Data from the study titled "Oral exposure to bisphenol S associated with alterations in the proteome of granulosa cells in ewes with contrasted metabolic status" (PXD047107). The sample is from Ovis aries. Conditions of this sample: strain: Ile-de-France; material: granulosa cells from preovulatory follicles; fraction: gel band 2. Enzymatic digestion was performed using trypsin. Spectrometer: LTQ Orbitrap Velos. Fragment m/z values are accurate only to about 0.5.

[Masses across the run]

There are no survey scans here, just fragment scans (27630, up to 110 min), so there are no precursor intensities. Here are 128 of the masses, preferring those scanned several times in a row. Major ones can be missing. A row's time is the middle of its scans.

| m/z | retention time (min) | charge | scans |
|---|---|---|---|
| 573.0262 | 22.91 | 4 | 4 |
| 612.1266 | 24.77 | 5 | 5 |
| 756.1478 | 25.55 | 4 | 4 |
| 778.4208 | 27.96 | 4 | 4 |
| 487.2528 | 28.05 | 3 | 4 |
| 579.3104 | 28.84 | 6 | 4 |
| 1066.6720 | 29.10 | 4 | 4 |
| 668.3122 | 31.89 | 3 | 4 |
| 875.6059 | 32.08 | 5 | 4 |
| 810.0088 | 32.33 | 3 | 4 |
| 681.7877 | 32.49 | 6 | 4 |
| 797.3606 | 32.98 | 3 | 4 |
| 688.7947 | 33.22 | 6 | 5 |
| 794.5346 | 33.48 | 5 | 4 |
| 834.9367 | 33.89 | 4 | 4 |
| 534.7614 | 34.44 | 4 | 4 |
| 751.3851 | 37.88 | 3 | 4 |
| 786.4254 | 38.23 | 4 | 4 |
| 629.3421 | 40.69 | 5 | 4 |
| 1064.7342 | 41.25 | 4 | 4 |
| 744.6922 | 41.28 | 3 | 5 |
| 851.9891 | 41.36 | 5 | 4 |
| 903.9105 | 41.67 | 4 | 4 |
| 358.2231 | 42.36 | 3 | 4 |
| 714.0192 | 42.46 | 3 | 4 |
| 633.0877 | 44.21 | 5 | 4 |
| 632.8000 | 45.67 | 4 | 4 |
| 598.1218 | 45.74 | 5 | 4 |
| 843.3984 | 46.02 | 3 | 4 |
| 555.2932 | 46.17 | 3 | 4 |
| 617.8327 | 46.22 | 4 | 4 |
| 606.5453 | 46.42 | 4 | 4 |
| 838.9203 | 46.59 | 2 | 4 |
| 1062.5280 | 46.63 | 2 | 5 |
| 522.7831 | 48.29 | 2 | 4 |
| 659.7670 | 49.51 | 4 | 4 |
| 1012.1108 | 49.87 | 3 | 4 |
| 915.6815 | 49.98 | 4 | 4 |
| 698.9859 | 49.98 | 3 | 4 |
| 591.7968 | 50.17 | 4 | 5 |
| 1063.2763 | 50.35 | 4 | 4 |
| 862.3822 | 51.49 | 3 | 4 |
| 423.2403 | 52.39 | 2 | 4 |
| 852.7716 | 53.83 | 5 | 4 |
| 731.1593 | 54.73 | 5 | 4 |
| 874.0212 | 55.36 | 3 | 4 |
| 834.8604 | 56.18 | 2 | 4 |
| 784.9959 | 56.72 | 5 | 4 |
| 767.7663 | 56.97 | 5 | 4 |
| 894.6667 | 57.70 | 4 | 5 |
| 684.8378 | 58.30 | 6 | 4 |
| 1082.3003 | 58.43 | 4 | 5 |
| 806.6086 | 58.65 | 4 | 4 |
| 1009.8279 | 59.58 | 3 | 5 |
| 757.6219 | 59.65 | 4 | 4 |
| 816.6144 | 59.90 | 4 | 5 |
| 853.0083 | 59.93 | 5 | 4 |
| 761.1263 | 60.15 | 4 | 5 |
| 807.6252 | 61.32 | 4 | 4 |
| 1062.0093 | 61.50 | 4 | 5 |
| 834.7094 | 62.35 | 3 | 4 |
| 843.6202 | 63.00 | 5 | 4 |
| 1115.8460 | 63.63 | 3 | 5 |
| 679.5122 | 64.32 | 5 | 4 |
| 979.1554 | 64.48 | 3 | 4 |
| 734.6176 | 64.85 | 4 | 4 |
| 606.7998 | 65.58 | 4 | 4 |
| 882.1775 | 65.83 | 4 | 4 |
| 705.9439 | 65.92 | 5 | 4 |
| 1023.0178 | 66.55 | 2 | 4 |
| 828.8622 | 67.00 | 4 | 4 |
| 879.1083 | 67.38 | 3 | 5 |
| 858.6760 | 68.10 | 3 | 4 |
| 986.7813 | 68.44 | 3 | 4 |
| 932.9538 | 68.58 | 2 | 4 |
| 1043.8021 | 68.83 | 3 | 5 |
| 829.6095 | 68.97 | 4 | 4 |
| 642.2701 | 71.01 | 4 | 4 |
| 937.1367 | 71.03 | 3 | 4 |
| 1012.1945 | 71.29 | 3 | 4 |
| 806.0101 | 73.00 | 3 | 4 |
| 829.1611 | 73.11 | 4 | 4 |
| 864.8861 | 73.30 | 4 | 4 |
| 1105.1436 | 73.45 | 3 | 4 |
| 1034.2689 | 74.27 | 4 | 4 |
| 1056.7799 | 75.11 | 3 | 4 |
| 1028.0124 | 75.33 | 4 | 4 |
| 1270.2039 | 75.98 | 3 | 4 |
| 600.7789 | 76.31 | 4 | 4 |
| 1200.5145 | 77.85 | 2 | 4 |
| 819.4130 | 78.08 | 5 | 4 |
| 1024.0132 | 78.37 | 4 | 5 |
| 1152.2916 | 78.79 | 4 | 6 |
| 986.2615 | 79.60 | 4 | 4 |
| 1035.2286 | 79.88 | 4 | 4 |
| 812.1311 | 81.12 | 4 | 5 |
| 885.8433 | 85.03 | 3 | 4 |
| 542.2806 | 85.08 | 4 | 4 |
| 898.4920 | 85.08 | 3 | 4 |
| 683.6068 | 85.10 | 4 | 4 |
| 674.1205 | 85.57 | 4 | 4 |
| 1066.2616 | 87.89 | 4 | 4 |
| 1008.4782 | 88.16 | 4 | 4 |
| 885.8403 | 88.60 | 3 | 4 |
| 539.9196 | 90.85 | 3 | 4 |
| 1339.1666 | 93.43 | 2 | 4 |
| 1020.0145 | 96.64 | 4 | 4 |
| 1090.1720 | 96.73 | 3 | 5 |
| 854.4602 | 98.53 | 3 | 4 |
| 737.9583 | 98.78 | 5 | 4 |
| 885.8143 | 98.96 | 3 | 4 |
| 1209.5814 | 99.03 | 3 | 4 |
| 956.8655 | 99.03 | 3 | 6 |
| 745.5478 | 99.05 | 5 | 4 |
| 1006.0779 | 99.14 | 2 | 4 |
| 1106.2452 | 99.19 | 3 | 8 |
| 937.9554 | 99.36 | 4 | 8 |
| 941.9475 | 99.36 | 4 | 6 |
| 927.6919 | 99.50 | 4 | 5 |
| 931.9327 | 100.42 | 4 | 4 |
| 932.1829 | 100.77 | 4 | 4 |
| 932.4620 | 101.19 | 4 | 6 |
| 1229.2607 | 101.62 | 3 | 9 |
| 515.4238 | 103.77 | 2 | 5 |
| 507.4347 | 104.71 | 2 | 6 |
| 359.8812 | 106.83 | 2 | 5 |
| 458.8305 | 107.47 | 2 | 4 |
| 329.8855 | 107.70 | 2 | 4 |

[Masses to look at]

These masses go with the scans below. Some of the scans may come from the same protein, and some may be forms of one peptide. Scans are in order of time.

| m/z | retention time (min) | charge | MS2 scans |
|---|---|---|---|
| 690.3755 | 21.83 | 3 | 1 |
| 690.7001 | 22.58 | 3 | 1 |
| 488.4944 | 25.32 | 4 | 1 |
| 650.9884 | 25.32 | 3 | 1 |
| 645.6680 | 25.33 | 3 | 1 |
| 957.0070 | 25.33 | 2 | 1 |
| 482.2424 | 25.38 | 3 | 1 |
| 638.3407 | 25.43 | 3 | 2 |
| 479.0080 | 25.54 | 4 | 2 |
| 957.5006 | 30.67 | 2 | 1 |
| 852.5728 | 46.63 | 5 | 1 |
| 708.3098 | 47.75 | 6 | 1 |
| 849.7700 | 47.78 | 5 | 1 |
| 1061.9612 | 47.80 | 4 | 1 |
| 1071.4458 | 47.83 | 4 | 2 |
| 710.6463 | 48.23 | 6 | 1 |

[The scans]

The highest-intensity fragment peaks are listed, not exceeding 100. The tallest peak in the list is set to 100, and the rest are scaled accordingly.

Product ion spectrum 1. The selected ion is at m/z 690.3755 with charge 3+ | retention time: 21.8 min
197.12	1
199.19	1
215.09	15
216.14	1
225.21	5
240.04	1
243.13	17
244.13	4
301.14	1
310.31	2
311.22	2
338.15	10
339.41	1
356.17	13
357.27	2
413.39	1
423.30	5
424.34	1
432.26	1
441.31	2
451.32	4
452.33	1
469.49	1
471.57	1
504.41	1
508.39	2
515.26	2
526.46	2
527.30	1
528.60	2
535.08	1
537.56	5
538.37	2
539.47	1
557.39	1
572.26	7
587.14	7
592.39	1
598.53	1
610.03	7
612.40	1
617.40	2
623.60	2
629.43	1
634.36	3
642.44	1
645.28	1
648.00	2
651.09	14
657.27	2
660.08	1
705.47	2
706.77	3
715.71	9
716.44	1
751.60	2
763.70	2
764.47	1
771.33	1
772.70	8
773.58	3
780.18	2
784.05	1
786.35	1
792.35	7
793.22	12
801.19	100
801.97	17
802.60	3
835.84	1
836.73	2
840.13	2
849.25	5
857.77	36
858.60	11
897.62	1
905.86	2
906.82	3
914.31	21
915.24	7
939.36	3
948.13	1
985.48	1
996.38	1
Proposed peptide: ELLIGNEKVSSGHATTTRR [99%]
Protein: Fibrinogen alpha chain (FGA, A0AC11E6W8)
What each peak is: 215.09 a2, 225.21 b2-18, 243.13 b2, 338.15 b3-18, 356.17 b3, 357.27 b3 13C, 451.32 b4-18, 452.33 b4-18 13C, 537.56 y10(2+), 587.14 y11(2+), 634.36 y5, 651.09 y12(2+), 705.47 y6, 715.71 y13(2+), 772.70 y14(2+), 801.19 y15(2+), 857.77 y16(2+), 914.31 y17(2+)

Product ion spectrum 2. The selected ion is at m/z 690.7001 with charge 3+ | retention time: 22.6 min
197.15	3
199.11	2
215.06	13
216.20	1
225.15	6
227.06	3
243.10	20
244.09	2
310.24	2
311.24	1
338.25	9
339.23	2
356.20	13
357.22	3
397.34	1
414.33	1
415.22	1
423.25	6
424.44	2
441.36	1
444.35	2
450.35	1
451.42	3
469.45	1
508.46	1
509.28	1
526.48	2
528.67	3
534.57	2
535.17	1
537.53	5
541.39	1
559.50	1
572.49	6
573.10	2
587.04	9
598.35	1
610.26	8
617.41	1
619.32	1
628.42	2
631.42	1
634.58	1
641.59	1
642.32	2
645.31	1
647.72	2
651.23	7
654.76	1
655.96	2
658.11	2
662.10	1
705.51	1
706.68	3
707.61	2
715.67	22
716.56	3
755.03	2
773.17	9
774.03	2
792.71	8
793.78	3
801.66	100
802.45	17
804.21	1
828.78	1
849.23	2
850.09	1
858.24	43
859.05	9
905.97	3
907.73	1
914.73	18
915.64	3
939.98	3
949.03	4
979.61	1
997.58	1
Relative to scan 1, the neutral mass is about 0.97 Da heavier. The peaks in common include that scan's b3, y10(2+), y11(2+), y13(2+), y14(2+), y15(2+), y16(2+) and y17(2+).
Proposed peptide: ELLIGN[Deamidated]EKVSSGHATTTRR [90%]
Protein: Fibrinogen alpha chain (FGA, A0AC11E6W8)
What each peak is: 215.06 a2, 225.15 b2-18, 243.10 b2, 338.25 b3-18, 356.20 b3, 357.22 b3 13C, 451.42 b4-18, 537.53 y10(2+), 572.49 y16(3+), 587.04 y11(2+), 610.26 y17(3+), 715.67 y13(2+), 773.17 y14(2+), 801.66 y15(2+), 858.24 y16(2+), 914.73 y17(2+)

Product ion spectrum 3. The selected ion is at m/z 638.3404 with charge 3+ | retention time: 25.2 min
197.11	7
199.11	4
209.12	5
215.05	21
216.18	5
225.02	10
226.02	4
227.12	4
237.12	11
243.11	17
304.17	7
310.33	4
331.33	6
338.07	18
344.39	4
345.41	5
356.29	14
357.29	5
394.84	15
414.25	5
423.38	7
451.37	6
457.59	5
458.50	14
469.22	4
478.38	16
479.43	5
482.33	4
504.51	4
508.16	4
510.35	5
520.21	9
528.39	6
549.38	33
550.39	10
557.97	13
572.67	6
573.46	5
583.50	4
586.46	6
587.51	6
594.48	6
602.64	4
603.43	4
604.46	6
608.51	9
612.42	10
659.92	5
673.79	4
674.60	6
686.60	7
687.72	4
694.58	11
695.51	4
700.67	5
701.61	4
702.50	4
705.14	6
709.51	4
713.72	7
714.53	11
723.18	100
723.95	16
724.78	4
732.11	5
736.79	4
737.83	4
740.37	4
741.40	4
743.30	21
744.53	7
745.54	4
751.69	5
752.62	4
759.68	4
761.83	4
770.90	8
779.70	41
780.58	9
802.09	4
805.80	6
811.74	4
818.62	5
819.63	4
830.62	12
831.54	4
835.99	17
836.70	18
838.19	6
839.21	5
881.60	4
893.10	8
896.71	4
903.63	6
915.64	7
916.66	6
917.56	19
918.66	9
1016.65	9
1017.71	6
Relative to scan 1, the neutral mass is about 156.11 Da lighter. The peaks in common include scan 1's b2 and b3. Moved by the same mass, divided by the ion's charge: scan 1's y5 to 478.38 (y4 here), y6 to 549.38 (y5 here), y14(2+) to 694.58 (y13(2+) here), y15(2+) to 723.18 (y14(2+) here), y16(2+) to 779.70 (y15(2+) here).
Proposed peptide: ELLIGNEKVSSGHATTTR [99%]
Protein: Fibrinogen alpha chain (FGA, A0AC11E6W8)
What each peak is: 243.11 b2, 356.29 b3, 357.29 b3 13C, 478.38 y4, 479.43 y4 13C, 520.21 y15(3+), 549.38 y5, 550.39 y5 13C, 557.97 y16(3+), 612.42 a6, 694.58 y13(2+), 723.18 y14(2+), 743.30 y7, 779.70 y15(2+), 830.62 y8, 831.54 y8 13C, 835.99 y16(2+), 917.56 y9, 918.66 y9 13C, 1016.65 y10, 1017.71 y10 13C

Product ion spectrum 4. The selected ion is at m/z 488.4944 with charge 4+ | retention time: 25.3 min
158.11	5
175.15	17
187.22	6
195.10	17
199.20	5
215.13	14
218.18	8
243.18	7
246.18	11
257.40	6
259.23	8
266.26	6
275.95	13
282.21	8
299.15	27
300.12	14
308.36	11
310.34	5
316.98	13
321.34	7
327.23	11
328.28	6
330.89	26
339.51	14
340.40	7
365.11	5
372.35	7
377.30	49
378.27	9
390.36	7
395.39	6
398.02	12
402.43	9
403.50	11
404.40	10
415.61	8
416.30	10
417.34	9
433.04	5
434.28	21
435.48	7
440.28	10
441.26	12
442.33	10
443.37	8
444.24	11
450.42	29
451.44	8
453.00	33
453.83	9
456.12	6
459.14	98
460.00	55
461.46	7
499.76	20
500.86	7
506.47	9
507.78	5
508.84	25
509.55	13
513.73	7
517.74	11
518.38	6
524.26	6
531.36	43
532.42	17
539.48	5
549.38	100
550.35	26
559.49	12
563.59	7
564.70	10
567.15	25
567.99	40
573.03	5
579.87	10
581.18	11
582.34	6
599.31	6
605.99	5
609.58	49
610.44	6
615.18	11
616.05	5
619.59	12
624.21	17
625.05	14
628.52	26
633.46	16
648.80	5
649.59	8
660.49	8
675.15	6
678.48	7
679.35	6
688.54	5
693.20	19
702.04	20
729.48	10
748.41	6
Proposed peptide: ELLIGNEKVSSGHATTTR and a calcium ion in place of two protons (+37.947 Da), position not fixed by the fragments [90%]
Protein: Fibrinogen alpha chain (FGA, A0AC11E6W8)
What each peak is: 175.15 y1, 377.30 y3, 378.27 y3 13C, 459.14 y9(2+), 508.84 y10(2+) or b9-18(2+), 517.74 b9(2+), 549.38 y5, 550.35 y5 13C, 573.03 y11(2+), 633.46 b12(2+), 678.48 b6, 702.04 b13(2+)

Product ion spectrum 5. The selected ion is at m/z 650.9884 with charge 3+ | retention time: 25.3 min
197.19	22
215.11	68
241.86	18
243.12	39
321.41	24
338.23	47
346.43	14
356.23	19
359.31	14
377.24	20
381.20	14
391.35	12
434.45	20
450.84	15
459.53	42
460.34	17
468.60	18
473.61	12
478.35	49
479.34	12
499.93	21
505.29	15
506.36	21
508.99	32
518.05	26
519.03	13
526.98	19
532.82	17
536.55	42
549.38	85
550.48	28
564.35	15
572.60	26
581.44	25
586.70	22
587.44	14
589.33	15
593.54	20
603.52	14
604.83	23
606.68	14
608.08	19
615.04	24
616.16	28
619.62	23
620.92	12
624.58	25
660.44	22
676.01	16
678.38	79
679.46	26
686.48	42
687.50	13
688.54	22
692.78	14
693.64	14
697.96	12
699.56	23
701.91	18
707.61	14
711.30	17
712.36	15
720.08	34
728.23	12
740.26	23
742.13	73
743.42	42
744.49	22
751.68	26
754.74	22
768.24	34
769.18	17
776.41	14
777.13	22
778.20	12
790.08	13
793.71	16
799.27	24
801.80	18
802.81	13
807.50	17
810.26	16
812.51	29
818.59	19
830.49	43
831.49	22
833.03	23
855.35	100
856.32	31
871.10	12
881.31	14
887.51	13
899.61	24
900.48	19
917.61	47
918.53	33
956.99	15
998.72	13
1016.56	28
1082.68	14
Same neutral mass as scan 4, at another charge and at about the same time. A modification may sit on another residue here, which would move the fragments between the two sites. Recurring here: that scan's b9(2+), b13(2+), y3, y5 and y9(2+).
Proposed peptide: ELLIGNEKVSSGHATTTR and a calcium ion in place of two protons (+37.947 Da), position not fixed by the fragments [90%]
Protein: Fibrinogen alpha chain (FGA, A0AC11E6W8)
What each peak is: 215.11 a2, 243.12 b2, 356.23 b3, 359.31 y3-18, 377.24 y3, 459.53 y9(2+), 478.35 y4, 479.34 y4 13C, 508.99 y10(2+), 518.05 b9(2+), 549.38 y5, 550.48 y5 13C, 604.83 b11(2+), 686.48 y6, 687.50 y6 13C, 701.91 b13(2+), 742.13 y14(2+), 743.42 y7, 744.49 y7 13C, 807.50 b7, 812.51 y8-18, 830.49 y8, 831.49 y8 13C, 855.35 y16(2+), 917.61 y9, 918.53 y9 13C, 1016.56 y10

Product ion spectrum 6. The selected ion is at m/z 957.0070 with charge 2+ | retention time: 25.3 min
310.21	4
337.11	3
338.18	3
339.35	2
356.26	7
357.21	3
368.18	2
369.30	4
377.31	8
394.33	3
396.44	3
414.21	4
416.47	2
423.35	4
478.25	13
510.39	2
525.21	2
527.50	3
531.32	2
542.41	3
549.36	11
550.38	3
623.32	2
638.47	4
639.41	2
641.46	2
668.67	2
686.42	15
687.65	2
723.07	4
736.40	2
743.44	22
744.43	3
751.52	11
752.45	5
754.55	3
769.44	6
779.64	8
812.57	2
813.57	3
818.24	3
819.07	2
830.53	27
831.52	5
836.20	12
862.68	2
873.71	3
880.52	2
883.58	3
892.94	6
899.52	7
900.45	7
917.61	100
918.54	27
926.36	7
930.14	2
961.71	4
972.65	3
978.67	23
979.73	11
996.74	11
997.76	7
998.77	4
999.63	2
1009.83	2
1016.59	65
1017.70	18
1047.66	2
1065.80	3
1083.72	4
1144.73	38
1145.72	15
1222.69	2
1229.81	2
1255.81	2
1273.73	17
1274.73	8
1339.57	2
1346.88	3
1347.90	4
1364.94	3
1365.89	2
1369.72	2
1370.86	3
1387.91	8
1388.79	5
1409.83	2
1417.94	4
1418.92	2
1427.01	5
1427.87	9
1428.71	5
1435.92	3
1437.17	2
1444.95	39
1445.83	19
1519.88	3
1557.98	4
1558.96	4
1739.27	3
Same neutral mass as scan 3, at another charge and at about the same time. Shared peaks include that scan's b3, y4, y5, y7, y8, y9, y10 and y16(2+).
Proposed peptide: ELLIGNEKVSSGHATTTR [99%]
Protein: Fibrinogen alpha chain (FGA, A0AC11E6W8)
What each peak is: 356.26 b3, 377.31 y3, 478.25 y4, 531.32 y5-18, 549.36 y5, 550.38 y5 13C, 623.32 b6-17, 686.42 y6, 743.44 y7, 744.43 y7 13C, 751.52 b7-18, 769.44 b7, 812.57 y8-18, 813.57 y8-17, 830.53 y8, 831.52 y8 13C, 836.20 y16(2+), 880.52 b8-17, 899.52 y9-18, 917.61 y9, 918.54 y9 13C, 978.67 b9-18, 979.73 b9-18 13C, 996.74 b9, 997.76 b9 13C, 1016.59 y10, 1017.70 y10 13C, 1083.72 b10, 1144.73 y11, 1145.72 y11 13C, 1255.81 y12-18, 1273.73 y12, 1274.73 y12 13C, 1346.88 b13-18, 1364.94 b13, 1365.89 b13 13C, 1369.72 y13-18, 1387.91 y13, 1388.79 y13 13C, 1427.87 y14-17, 1428.71 y14-17 13C, 1435.92 b14, 1444.95 y14, 1445.83 y14 13C, 1519.88 b15-17, 1557.98 y15, 1558.96 y15 13C

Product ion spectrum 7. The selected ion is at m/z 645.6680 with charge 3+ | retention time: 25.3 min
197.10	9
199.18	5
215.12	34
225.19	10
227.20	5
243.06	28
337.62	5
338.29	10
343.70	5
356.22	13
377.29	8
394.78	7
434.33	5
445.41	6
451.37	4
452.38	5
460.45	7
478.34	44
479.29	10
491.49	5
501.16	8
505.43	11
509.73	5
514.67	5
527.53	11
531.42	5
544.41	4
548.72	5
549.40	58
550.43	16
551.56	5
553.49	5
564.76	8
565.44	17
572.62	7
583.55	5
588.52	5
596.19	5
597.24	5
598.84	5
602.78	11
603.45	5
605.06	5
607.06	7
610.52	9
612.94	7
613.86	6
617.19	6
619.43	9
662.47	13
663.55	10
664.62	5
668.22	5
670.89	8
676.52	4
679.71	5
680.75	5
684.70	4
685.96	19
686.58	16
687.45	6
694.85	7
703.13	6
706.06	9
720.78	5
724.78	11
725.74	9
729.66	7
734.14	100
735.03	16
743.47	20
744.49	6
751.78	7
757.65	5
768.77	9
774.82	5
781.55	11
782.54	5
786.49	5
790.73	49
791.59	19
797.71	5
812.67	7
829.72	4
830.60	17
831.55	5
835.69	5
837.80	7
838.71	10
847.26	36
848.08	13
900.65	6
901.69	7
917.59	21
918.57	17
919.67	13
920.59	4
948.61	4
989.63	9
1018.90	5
Proposed peptide: unidentified

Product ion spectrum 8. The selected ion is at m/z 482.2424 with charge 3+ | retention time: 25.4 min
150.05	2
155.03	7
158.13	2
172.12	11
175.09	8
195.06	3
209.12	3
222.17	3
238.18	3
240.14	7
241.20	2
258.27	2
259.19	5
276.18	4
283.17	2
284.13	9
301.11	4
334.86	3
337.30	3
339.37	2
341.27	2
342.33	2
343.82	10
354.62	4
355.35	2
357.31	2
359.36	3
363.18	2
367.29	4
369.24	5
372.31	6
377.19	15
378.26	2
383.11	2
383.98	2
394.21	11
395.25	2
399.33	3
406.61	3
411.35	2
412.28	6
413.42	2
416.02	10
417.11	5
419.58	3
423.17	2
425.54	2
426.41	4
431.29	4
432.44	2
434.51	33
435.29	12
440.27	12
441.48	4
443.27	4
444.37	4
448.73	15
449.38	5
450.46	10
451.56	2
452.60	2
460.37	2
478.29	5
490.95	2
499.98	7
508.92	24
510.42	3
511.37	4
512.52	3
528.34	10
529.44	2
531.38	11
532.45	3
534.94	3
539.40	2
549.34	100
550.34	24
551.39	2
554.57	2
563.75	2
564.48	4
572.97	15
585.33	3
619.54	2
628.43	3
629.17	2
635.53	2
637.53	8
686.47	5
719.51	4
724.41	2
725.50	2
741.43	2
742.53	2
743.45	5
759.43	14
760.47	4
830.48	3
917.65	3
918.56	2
Against scan 3, the neutral mass is about 468.29 Da lighter. The peaks in common include scan 3's y4, y5, y7 and y8.
Proposed peptide: GNEKVSSGHATTTR [99%]
Protein: Fibrinogen alpha chain (FGA, A0AC11E6W8)
What each peak is: 172.12 b2, 175.09 y1, 276.18 y2, 283.17 b3-18, 284.13 b3-17, 301.11 b3, 343.82 y6(2+), 377.19 y3, 378.26 y3 13C, 416.02 y8(2+), 448.73 b9(2+), 450.46 y9-18(2+), 478.29 y4, 508.92 y10(2+), 528.34 b5, 529.44 b5 13C, 531.38 y5-18, 532.45 y5-18 13C, 549.34 y5, 550.34 y5 13C, 572.97 y11(2+), 637.53 y12(2+), 686.47 y6, 743.45 y7, 759.43 b8, 760.47 b8 13C, 830.48 y8

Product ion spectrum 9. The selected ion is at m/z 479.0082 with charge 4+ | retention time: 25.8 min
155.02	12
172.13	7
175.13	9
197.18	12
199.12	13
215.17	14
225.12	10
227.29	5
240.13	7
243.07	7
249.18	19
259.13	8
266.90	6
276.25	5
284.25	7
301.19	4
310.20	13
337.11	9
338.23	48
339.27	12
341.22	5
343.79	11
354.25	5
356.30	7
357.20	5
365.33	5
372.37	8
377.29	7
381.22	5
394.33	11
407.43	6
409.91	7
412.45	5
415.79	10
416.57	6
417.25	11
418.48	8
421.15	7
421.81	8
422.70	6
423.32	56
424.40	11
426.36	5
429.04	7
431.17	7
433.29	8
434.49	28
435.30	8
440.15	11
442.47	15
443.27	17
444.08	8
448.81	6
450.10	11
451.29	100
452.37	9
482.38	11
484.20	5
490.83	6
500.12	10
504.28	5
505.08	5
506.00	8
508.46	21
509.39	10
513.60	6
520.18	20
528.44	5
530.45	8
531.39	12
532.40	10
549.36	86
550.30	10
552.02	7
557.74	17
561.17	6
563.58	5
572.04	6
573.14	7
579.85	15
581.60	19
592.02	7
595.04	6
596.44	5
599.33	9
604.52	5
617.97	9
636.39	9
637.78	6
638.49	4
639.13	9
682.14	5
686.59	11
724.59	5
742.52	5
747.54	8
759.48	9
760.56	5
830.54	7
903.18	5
The same neutral mass as scan 6, at another charge. Recurring here: scan 6's b3, y3, y5 and y8.
Proposed peptide: ELLIGNEKVSSGHATTTR [99%]
Protein: Fibrinogen alpha chain (FGA, A0AC11E6W8)
What each peak is: 175.13 y1, 215.17 a2, 225.12 b2-18, 243.07 b2, 276.25 y2, 338.23 b3-18, 343.79 y6(2+), 356.30 b3, 377.29 y3, 415.79 y8(2+), 451.29 b4-18, 452.37 b4-18 13C, 520.18 y15(3+), 549.36 y5, 550.30 y5 13C, 830.54 y8

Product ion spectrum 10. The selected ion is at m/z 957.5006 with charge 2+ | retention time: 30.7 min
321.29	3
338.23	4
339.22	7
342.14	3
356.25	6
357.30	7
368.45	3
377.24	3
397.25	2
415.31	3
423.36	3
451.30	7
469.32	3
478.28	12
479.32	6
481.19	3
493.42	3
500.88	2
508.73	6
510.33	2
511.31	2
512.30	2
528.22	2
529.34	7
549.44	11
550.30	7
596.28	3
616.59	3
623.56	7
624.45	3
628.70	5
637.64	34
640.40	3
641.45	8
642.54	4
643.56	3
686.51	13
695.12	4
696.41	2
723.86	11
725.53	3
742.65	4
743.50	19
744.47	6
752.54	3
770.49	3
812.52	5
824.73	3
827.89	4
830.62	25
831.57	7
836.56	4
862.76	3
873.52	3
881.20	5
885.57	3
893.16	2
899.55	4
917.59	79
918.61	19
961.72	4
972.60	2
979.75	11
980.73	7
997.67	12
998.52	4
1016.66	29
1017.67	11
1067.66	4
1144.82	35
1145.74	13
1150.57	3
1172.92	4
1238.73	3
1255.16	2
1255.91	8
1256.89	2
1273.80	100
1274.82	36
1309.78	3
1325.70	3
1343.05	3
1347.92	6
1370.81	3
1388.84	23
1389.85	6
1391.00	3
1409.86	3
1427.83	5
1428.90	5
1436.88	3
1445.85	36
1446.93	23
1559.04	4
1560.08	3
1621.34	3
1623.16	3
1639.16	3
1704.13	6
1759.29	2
Relative to scan 6, this peptide measures about 0.99 Da heavier. Shared peaks include scan 6's y6, y7, y8, y9, y10, y11, y12 and y16(2+).
Proposed peptide: ELLIGN[Deamidated]EKVSSGHATTTR [98%]
Protein: Fibrinogen alpha chain (FGA, A0AC11E6W8)
What each peak is: 478.28 y4, 549.44 y5, 623.56 b6-18, 637.64 y12(2+), 641.45 b6, 642.54 b6 13C, 686.51 y6, 725.53 y7-18, 743.50 y7, 744.47 y7 13C, 752.54 b7-18, 770.49 b7, 812.52 y8-18, 830.62 y8, 831.57 y8 13C, 836.56 y16(2+), 893.16 y17(2+), 899.55 y9-18, 917.59 y9, 918.61 y9 13C, 979.75 b9-18, 997.67 b9, 998.52 b9 13C, 1016.66 y10, 1017.67 y10 13C, 1067.66 b10-17, 1144.82 y11, 1145.74 y11 13C, 1273.80 y12, 1274.82 y12 13C, 1347.92 b13-18, 1370.81 y13-18, 1388.84 y13, 1389.85 y13 13C, 1427.83 y14-18, 1436.88 b14, 1445.85 y14, 1446.93 y14 13C, 1559.04 y15, 1560.08 y15 13C

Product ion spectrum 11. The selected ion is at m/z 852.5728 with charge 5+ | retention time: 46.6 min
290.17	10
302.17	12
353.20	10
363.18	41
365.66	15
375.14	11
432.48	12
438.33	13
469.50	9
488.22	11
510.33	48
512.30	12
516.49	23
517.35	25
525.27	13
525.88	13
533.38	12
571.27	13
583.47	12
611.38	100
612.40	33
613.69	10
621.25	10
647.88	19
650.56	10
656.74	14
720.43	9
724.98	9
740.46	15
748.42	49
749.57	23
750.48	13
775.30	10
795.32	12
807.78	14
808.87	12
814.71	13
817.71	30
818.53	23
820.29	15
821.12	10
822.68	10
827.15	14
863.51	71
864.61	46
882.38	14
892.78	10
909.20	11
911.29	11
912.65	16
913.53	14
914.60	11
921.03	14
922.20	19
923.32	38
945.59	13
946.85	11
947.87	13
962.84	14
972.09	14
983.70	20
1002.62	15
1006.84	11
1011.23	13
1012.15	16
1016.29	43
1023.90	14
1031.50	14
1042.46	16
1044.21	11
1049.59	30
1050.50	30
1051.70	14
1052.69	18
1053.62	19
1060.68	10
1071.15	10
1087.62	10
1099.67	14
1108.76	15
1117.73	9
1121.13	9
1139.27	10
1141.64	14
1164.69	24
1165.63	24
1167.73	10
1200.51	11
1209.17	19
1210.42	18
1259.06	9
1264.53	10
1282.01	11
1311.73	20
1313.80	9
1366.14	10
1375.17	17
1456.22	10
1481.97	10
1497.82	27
Proposed peptide: unknown

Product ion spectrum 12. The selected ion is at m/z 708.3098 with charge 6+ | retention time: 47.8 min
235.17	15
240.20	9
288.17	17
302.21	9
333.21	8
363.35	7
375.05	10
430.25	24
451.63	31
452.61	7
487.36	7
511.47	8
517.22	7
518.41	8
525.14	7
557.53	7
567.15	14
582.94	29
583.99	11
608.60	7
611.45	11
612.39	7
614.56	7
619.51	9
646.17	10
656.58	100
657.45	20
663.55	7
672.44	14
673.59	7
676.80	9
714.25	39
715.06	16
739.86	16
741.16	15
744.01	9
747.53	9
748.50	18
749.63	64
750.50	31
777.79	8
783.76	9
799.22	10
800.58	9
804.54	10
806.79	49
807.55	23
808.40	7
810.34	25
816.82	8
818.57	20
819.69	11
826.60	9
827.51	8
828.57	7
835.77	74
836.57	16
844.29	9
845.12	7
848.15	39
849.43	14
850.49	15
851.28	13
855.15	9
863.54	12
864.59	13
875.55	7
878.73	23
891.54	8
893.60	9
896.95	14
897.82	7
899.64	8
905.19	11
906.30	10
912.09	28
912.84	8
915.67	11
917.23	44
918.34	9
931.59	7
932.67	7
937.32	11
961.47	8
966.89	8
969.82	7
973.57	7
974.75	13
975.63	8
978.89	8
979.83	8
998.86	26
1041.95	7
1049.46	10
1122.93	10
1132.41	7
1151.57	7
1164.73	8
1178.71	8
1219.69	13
Proposed peptide: TVTNAEGHTETTKEVVKSEDGSDC[Carbamidomethyl]GDADFDWDHTFSTR [99%]
Protein: Fibrinogen alpha chain (FGA, A0AC11E6W8)
What each peak is: 302.21 b3, 363.35 y3, 487.36 b5, 582.94 y9(2+), 611.45 y5, 656.58 y10(2+), 748.50 y6, 749.63 y12(2+), 806.79 y13(2+), 810.34 b8, 835.77 y14(2+), 849.43 b16(2+), 863.54 y7, 1049.46 y8

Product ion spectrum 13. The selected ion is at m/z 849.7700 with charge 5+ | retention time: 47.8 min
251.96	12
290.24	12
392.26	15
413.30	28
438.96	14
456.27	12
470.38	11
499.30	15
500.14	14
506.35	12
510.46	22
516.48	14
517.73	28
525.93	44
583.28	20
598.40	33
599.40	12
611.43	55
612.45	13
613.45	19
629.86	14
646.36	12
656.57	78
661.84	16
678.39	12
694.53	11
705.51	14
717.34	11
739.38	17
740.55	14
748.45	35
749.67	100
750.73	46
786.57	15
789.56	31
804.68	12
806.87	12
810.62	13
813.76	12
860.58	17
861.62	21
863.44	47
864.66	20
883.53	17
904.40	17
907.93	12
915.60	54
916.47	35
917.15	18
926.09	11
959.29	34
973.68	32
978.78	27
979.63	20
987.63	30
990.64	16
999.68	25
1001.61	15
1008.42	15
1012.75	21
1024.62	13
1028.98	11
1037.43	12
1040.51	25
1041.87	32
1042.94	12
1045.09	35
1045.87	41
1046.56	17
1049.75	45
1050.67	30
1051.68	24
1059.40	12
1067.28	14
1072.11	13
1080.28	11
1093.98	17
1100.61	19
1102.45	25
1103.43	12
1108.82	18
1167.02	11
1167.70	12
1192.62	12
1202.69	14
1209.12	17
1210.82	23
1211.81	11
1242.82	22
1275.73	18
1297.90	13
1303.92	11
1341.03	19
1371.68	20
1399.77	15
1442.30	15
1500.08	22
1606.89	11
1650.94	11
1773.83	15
The same neutral mass as scan 12, in a different charge state and at about the same time. The peaks in common include that scan's y5, y6, y7, y10(2+), y12(2+) and y13(2+).
Proposed peptide: TVTNAEGHTETTKEVVKSEDGSDC[Carbamidomethyl]GDADFDWDHTFSTR [99%]
Protein: Fibrinogen alpha chain (FGA, A0AC11E6W8)
What each peak is: 456.27 b9(2+), 510.46 y4, 598.40 b6-18, 599.40 b6-18 13C, 611.43 y5, 612.45 y5 13C, 656.57 y10(2+), 748.45 y6, 749.67 y12(2+), 806.87 y13(2+), 863.44 y7, 915.60 y15(2+), 959.29 y25(3+), 1012.75 b19-18(2+), 1040.51 b10, 1045.09 y18(2+), 1102.45 y19(2+), 1167.02 y20(2+), 1210.82 y21(2+) or y32(3+)

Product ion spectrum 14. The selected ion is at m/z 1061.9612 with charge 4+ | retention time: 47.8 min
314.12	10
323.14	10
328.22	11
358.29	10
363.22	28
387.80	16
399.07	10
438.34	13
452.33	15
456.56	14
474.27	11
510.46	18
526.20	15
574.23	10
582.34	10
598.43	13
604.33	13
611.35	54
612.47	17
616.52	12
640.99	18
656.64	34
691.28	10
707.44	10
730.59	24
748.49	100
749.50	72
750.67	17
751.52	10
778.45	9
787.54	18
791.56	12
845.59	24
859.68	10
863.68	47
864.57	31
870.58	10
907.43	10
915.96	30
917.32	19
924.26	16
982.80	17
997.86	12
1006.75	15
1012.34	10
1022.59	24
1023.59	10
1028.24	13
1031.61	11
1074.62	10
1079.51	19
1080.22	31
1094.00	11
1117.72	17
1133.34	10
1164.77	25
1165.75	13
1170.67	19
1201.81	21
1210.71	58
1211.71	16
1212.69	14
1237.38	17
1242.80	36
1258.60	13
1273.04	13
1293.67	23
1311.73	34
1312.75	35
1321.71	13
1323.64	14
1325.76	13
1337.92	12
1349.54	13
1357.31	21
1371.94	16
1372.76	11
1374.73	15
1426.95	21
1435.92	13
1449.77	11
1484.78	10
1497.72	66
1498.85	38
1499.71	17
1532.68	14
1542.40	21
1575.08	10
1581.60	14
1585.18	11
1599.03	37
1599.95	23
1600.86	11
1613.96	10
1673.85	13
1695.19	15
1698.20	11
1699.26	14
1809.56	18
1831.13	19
Same neutral mass as scan 12, at another charge and at about the same time. The peaks in common include that scan's y3, y5, y6, y7 and y10(2+).
Proposed peptide: TVTNAEGHTETTKEVVKSEDGSDC[Carbamidomethyl]GDADFDWDHTFSTR [99%]
Protein: Fibrinogen alpha chain (FGA, A0AC11E6W8)
What each peak is: 363.22 y3, 456.56 b9(2+), 510.46 y4, 598.43 b6-18, 611.35 y5, 612.47 y5 13C, 616.52 b6, 656.64 y10(2+), 730.59 y6-18, 748.49 y6, 845.59 y7-18, 863.68 y7, 864.57 y7 13C, 1022.59 b10-18, 1023.59 b10-18 13C, 1031.61 y8-18, 1079.51 b20(2+), 1164.77 y9, 1165.75 y9 13C, 1210.71 y21(2+), 1242.80 b12, 1293.67 y10-18, 1311.73 y10, 1312.75 y10 13C, 1374.73 b26(2+), 1497.72 y12, 1498.85 y12 13C, 1599.03 b30(2+) or b15

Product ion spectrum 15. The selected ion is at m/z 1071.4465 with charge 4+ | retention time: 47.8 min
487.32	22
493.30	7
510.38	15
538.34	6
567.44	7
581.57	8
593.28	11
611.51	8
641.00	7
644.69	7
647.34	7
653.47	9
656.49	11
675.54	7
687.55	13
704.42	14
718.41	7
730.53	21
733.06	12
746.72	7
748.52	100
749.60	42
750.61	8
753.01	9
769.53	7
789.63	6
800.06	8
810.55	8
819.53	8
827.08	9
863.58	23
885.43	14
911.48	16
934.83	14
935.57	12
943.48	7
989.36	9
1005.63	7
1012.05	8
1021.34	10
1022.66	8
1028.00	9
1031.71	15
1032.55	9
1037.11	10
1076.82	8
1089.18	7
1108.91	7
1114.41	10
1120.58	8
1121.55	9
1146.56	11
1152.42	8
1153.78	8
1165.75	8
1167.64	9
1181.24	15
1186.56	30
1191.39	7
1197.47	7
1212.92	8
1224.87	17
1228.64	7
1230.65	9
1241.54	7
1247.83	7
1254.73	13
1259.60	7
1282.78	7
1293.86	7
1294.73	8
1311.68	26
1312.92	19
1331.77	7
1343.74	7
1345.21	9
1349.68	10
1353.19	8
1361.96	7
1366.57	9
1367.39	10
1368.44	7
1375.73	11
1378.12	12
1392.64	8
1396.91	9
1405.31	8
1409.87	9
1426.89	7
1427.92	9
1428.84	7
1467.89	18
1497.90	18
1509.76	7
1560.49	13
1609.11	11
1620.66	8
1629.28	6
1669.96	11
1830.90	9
Proposed peptide: unknown

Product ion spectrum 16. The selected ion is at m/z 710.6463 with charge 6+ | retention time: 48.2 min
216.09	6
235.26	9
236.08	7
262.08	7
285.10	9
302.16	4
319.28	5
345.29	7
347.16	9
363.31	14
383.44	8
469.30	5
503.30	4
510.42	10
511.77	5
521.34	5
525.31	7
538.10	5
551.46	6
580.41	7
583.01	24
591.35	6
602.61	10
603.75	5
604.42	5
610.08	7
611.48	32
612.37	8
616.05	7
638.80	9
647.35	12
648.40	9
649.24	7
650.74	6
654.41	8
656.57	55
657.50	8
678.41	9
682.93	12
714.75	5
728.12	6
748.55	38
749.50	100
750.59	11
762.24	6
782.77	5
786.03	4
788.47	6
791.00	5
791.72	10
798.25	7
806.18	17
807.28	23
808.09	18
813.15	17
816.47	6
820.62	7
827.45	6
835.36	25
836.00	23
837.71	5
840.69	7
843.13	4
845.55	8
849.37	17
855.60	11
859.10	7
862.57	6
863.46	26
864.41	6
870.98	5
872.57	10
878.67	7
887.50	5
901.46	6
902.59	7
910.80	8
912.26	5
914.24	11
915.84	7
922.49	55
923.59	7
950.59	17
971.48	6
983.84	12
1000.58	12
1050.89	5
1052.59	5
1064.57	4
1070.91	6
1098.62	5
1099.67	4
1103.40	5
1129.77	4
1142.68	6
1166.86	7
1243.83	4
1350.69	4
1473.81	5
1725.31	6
Proposed peptide: TVTNAEGHTETTKEVVK[Methyl]SEDGSDC[Carbamidomethyl]GDADFDWDHTFSTR [25%]; or TVTNAEGHTETTKEVVKSE[Methyl]DGSDC[Carbamidomethyl]GDADFDWDHTFSTR [15%]; or TVTNAEGHTETTKEVVKSED[Methyl]GSDC[Carbamidomethyl]GDADFDWDHTFSTR [15%]; or TVTNAEGHTETTKEVVKSEDGSD[Methyl]C[Carbamidomethyl]GDADFDWDHTFSTR [15%]
Protein: Fibrinogen alpha chain (FGA, A0AC11E6W8), if the peptide is right
What each peak is (first sequence): 302.16 b3, 345.29 y3-18, 363.31 y3, 469.30 b5-18, 510.42 y4, 583.01 y9(2+), 611.48 y5, 612.37 y5 13C, 656.57 y10(2+), 748.55 y6, 749.50 y12(2+), 845.55 y7-18, 863.46 y7, 864.41 y7 13C, 983.84 b28(3+), 1725.31 y30(2+)

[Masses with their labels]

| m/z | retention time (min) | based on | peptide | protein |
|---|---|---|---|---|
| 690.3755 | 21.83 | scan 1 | ELLIGNEKVSSGHATTTRR | FGA |
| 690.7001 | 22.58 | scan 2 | ELLIGN[Deamidated]EKVSSGHATTTRR | FGA |
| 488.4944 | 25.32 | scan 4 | ELLIGNEKVSSGHATTTR, carrying a calcium ion in place of two protons (+37.947 Da) at an undetermined site | FGA |
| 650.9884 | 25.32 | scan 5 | ELLIGNEKVSSGHATTTR, carrying a calcium ion in place of two protons (+37.947 Da) at an undetermined site | FGA |
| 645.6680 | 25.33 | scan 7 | unknown | - |
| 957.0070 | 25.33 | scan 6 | ELLIGNEKVSSGHATTTR | FGA |
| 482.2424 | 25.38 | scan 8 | GNEKVSSGHATTTR | FGA |
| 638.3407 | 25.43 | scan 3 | ELLIGNEKVSSGHATTTR | FGA |
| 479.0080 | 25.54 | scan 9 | ELLIGNEKVSSGHATTTR | FGA |
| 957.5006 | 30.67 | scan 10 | ELLIGN[Deamidated]EKVSSGHATTTR | FGA |
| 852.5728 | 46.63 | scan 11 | unknown | - |
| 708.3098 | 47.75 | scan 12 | TVTNAEGHTETTKEVVKSEDGSDC[Carbamidomethyl]GDADFDWDHTFSTR | FGA |
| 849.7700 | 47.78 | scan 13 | TVTNAEGHTETTKEVVKSEDGSDC[Carbamidomethyl]GDADFDWDHTFSTR | FGA |
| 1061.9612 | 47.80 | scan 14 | TVTNAEGHTETTKEVVKSEDGSDC[Carbamidomethyl]GDADFDWDHTFSTR | FGA |
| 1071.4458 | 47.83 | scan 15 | unknown | - |
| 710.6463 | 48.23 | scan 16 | TVTNAEGHTETTKEVVK[Methyl]SEDGSDC[Carbamidomethyl]GDADFDWDHTFSTR (only a guess) | FGA, if the peptide is right |

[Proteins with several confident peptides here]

- Scans 1, 2, 3, 4, 5, 6, 8, 9, 10, 12, 13 and 14: 4 peptides of Fibrinogen alpha chain (FGA, A0AC11E6W8). These scans cover residues 462-480 and 489-526 of its 864 residues. Scan 16 may belong here too.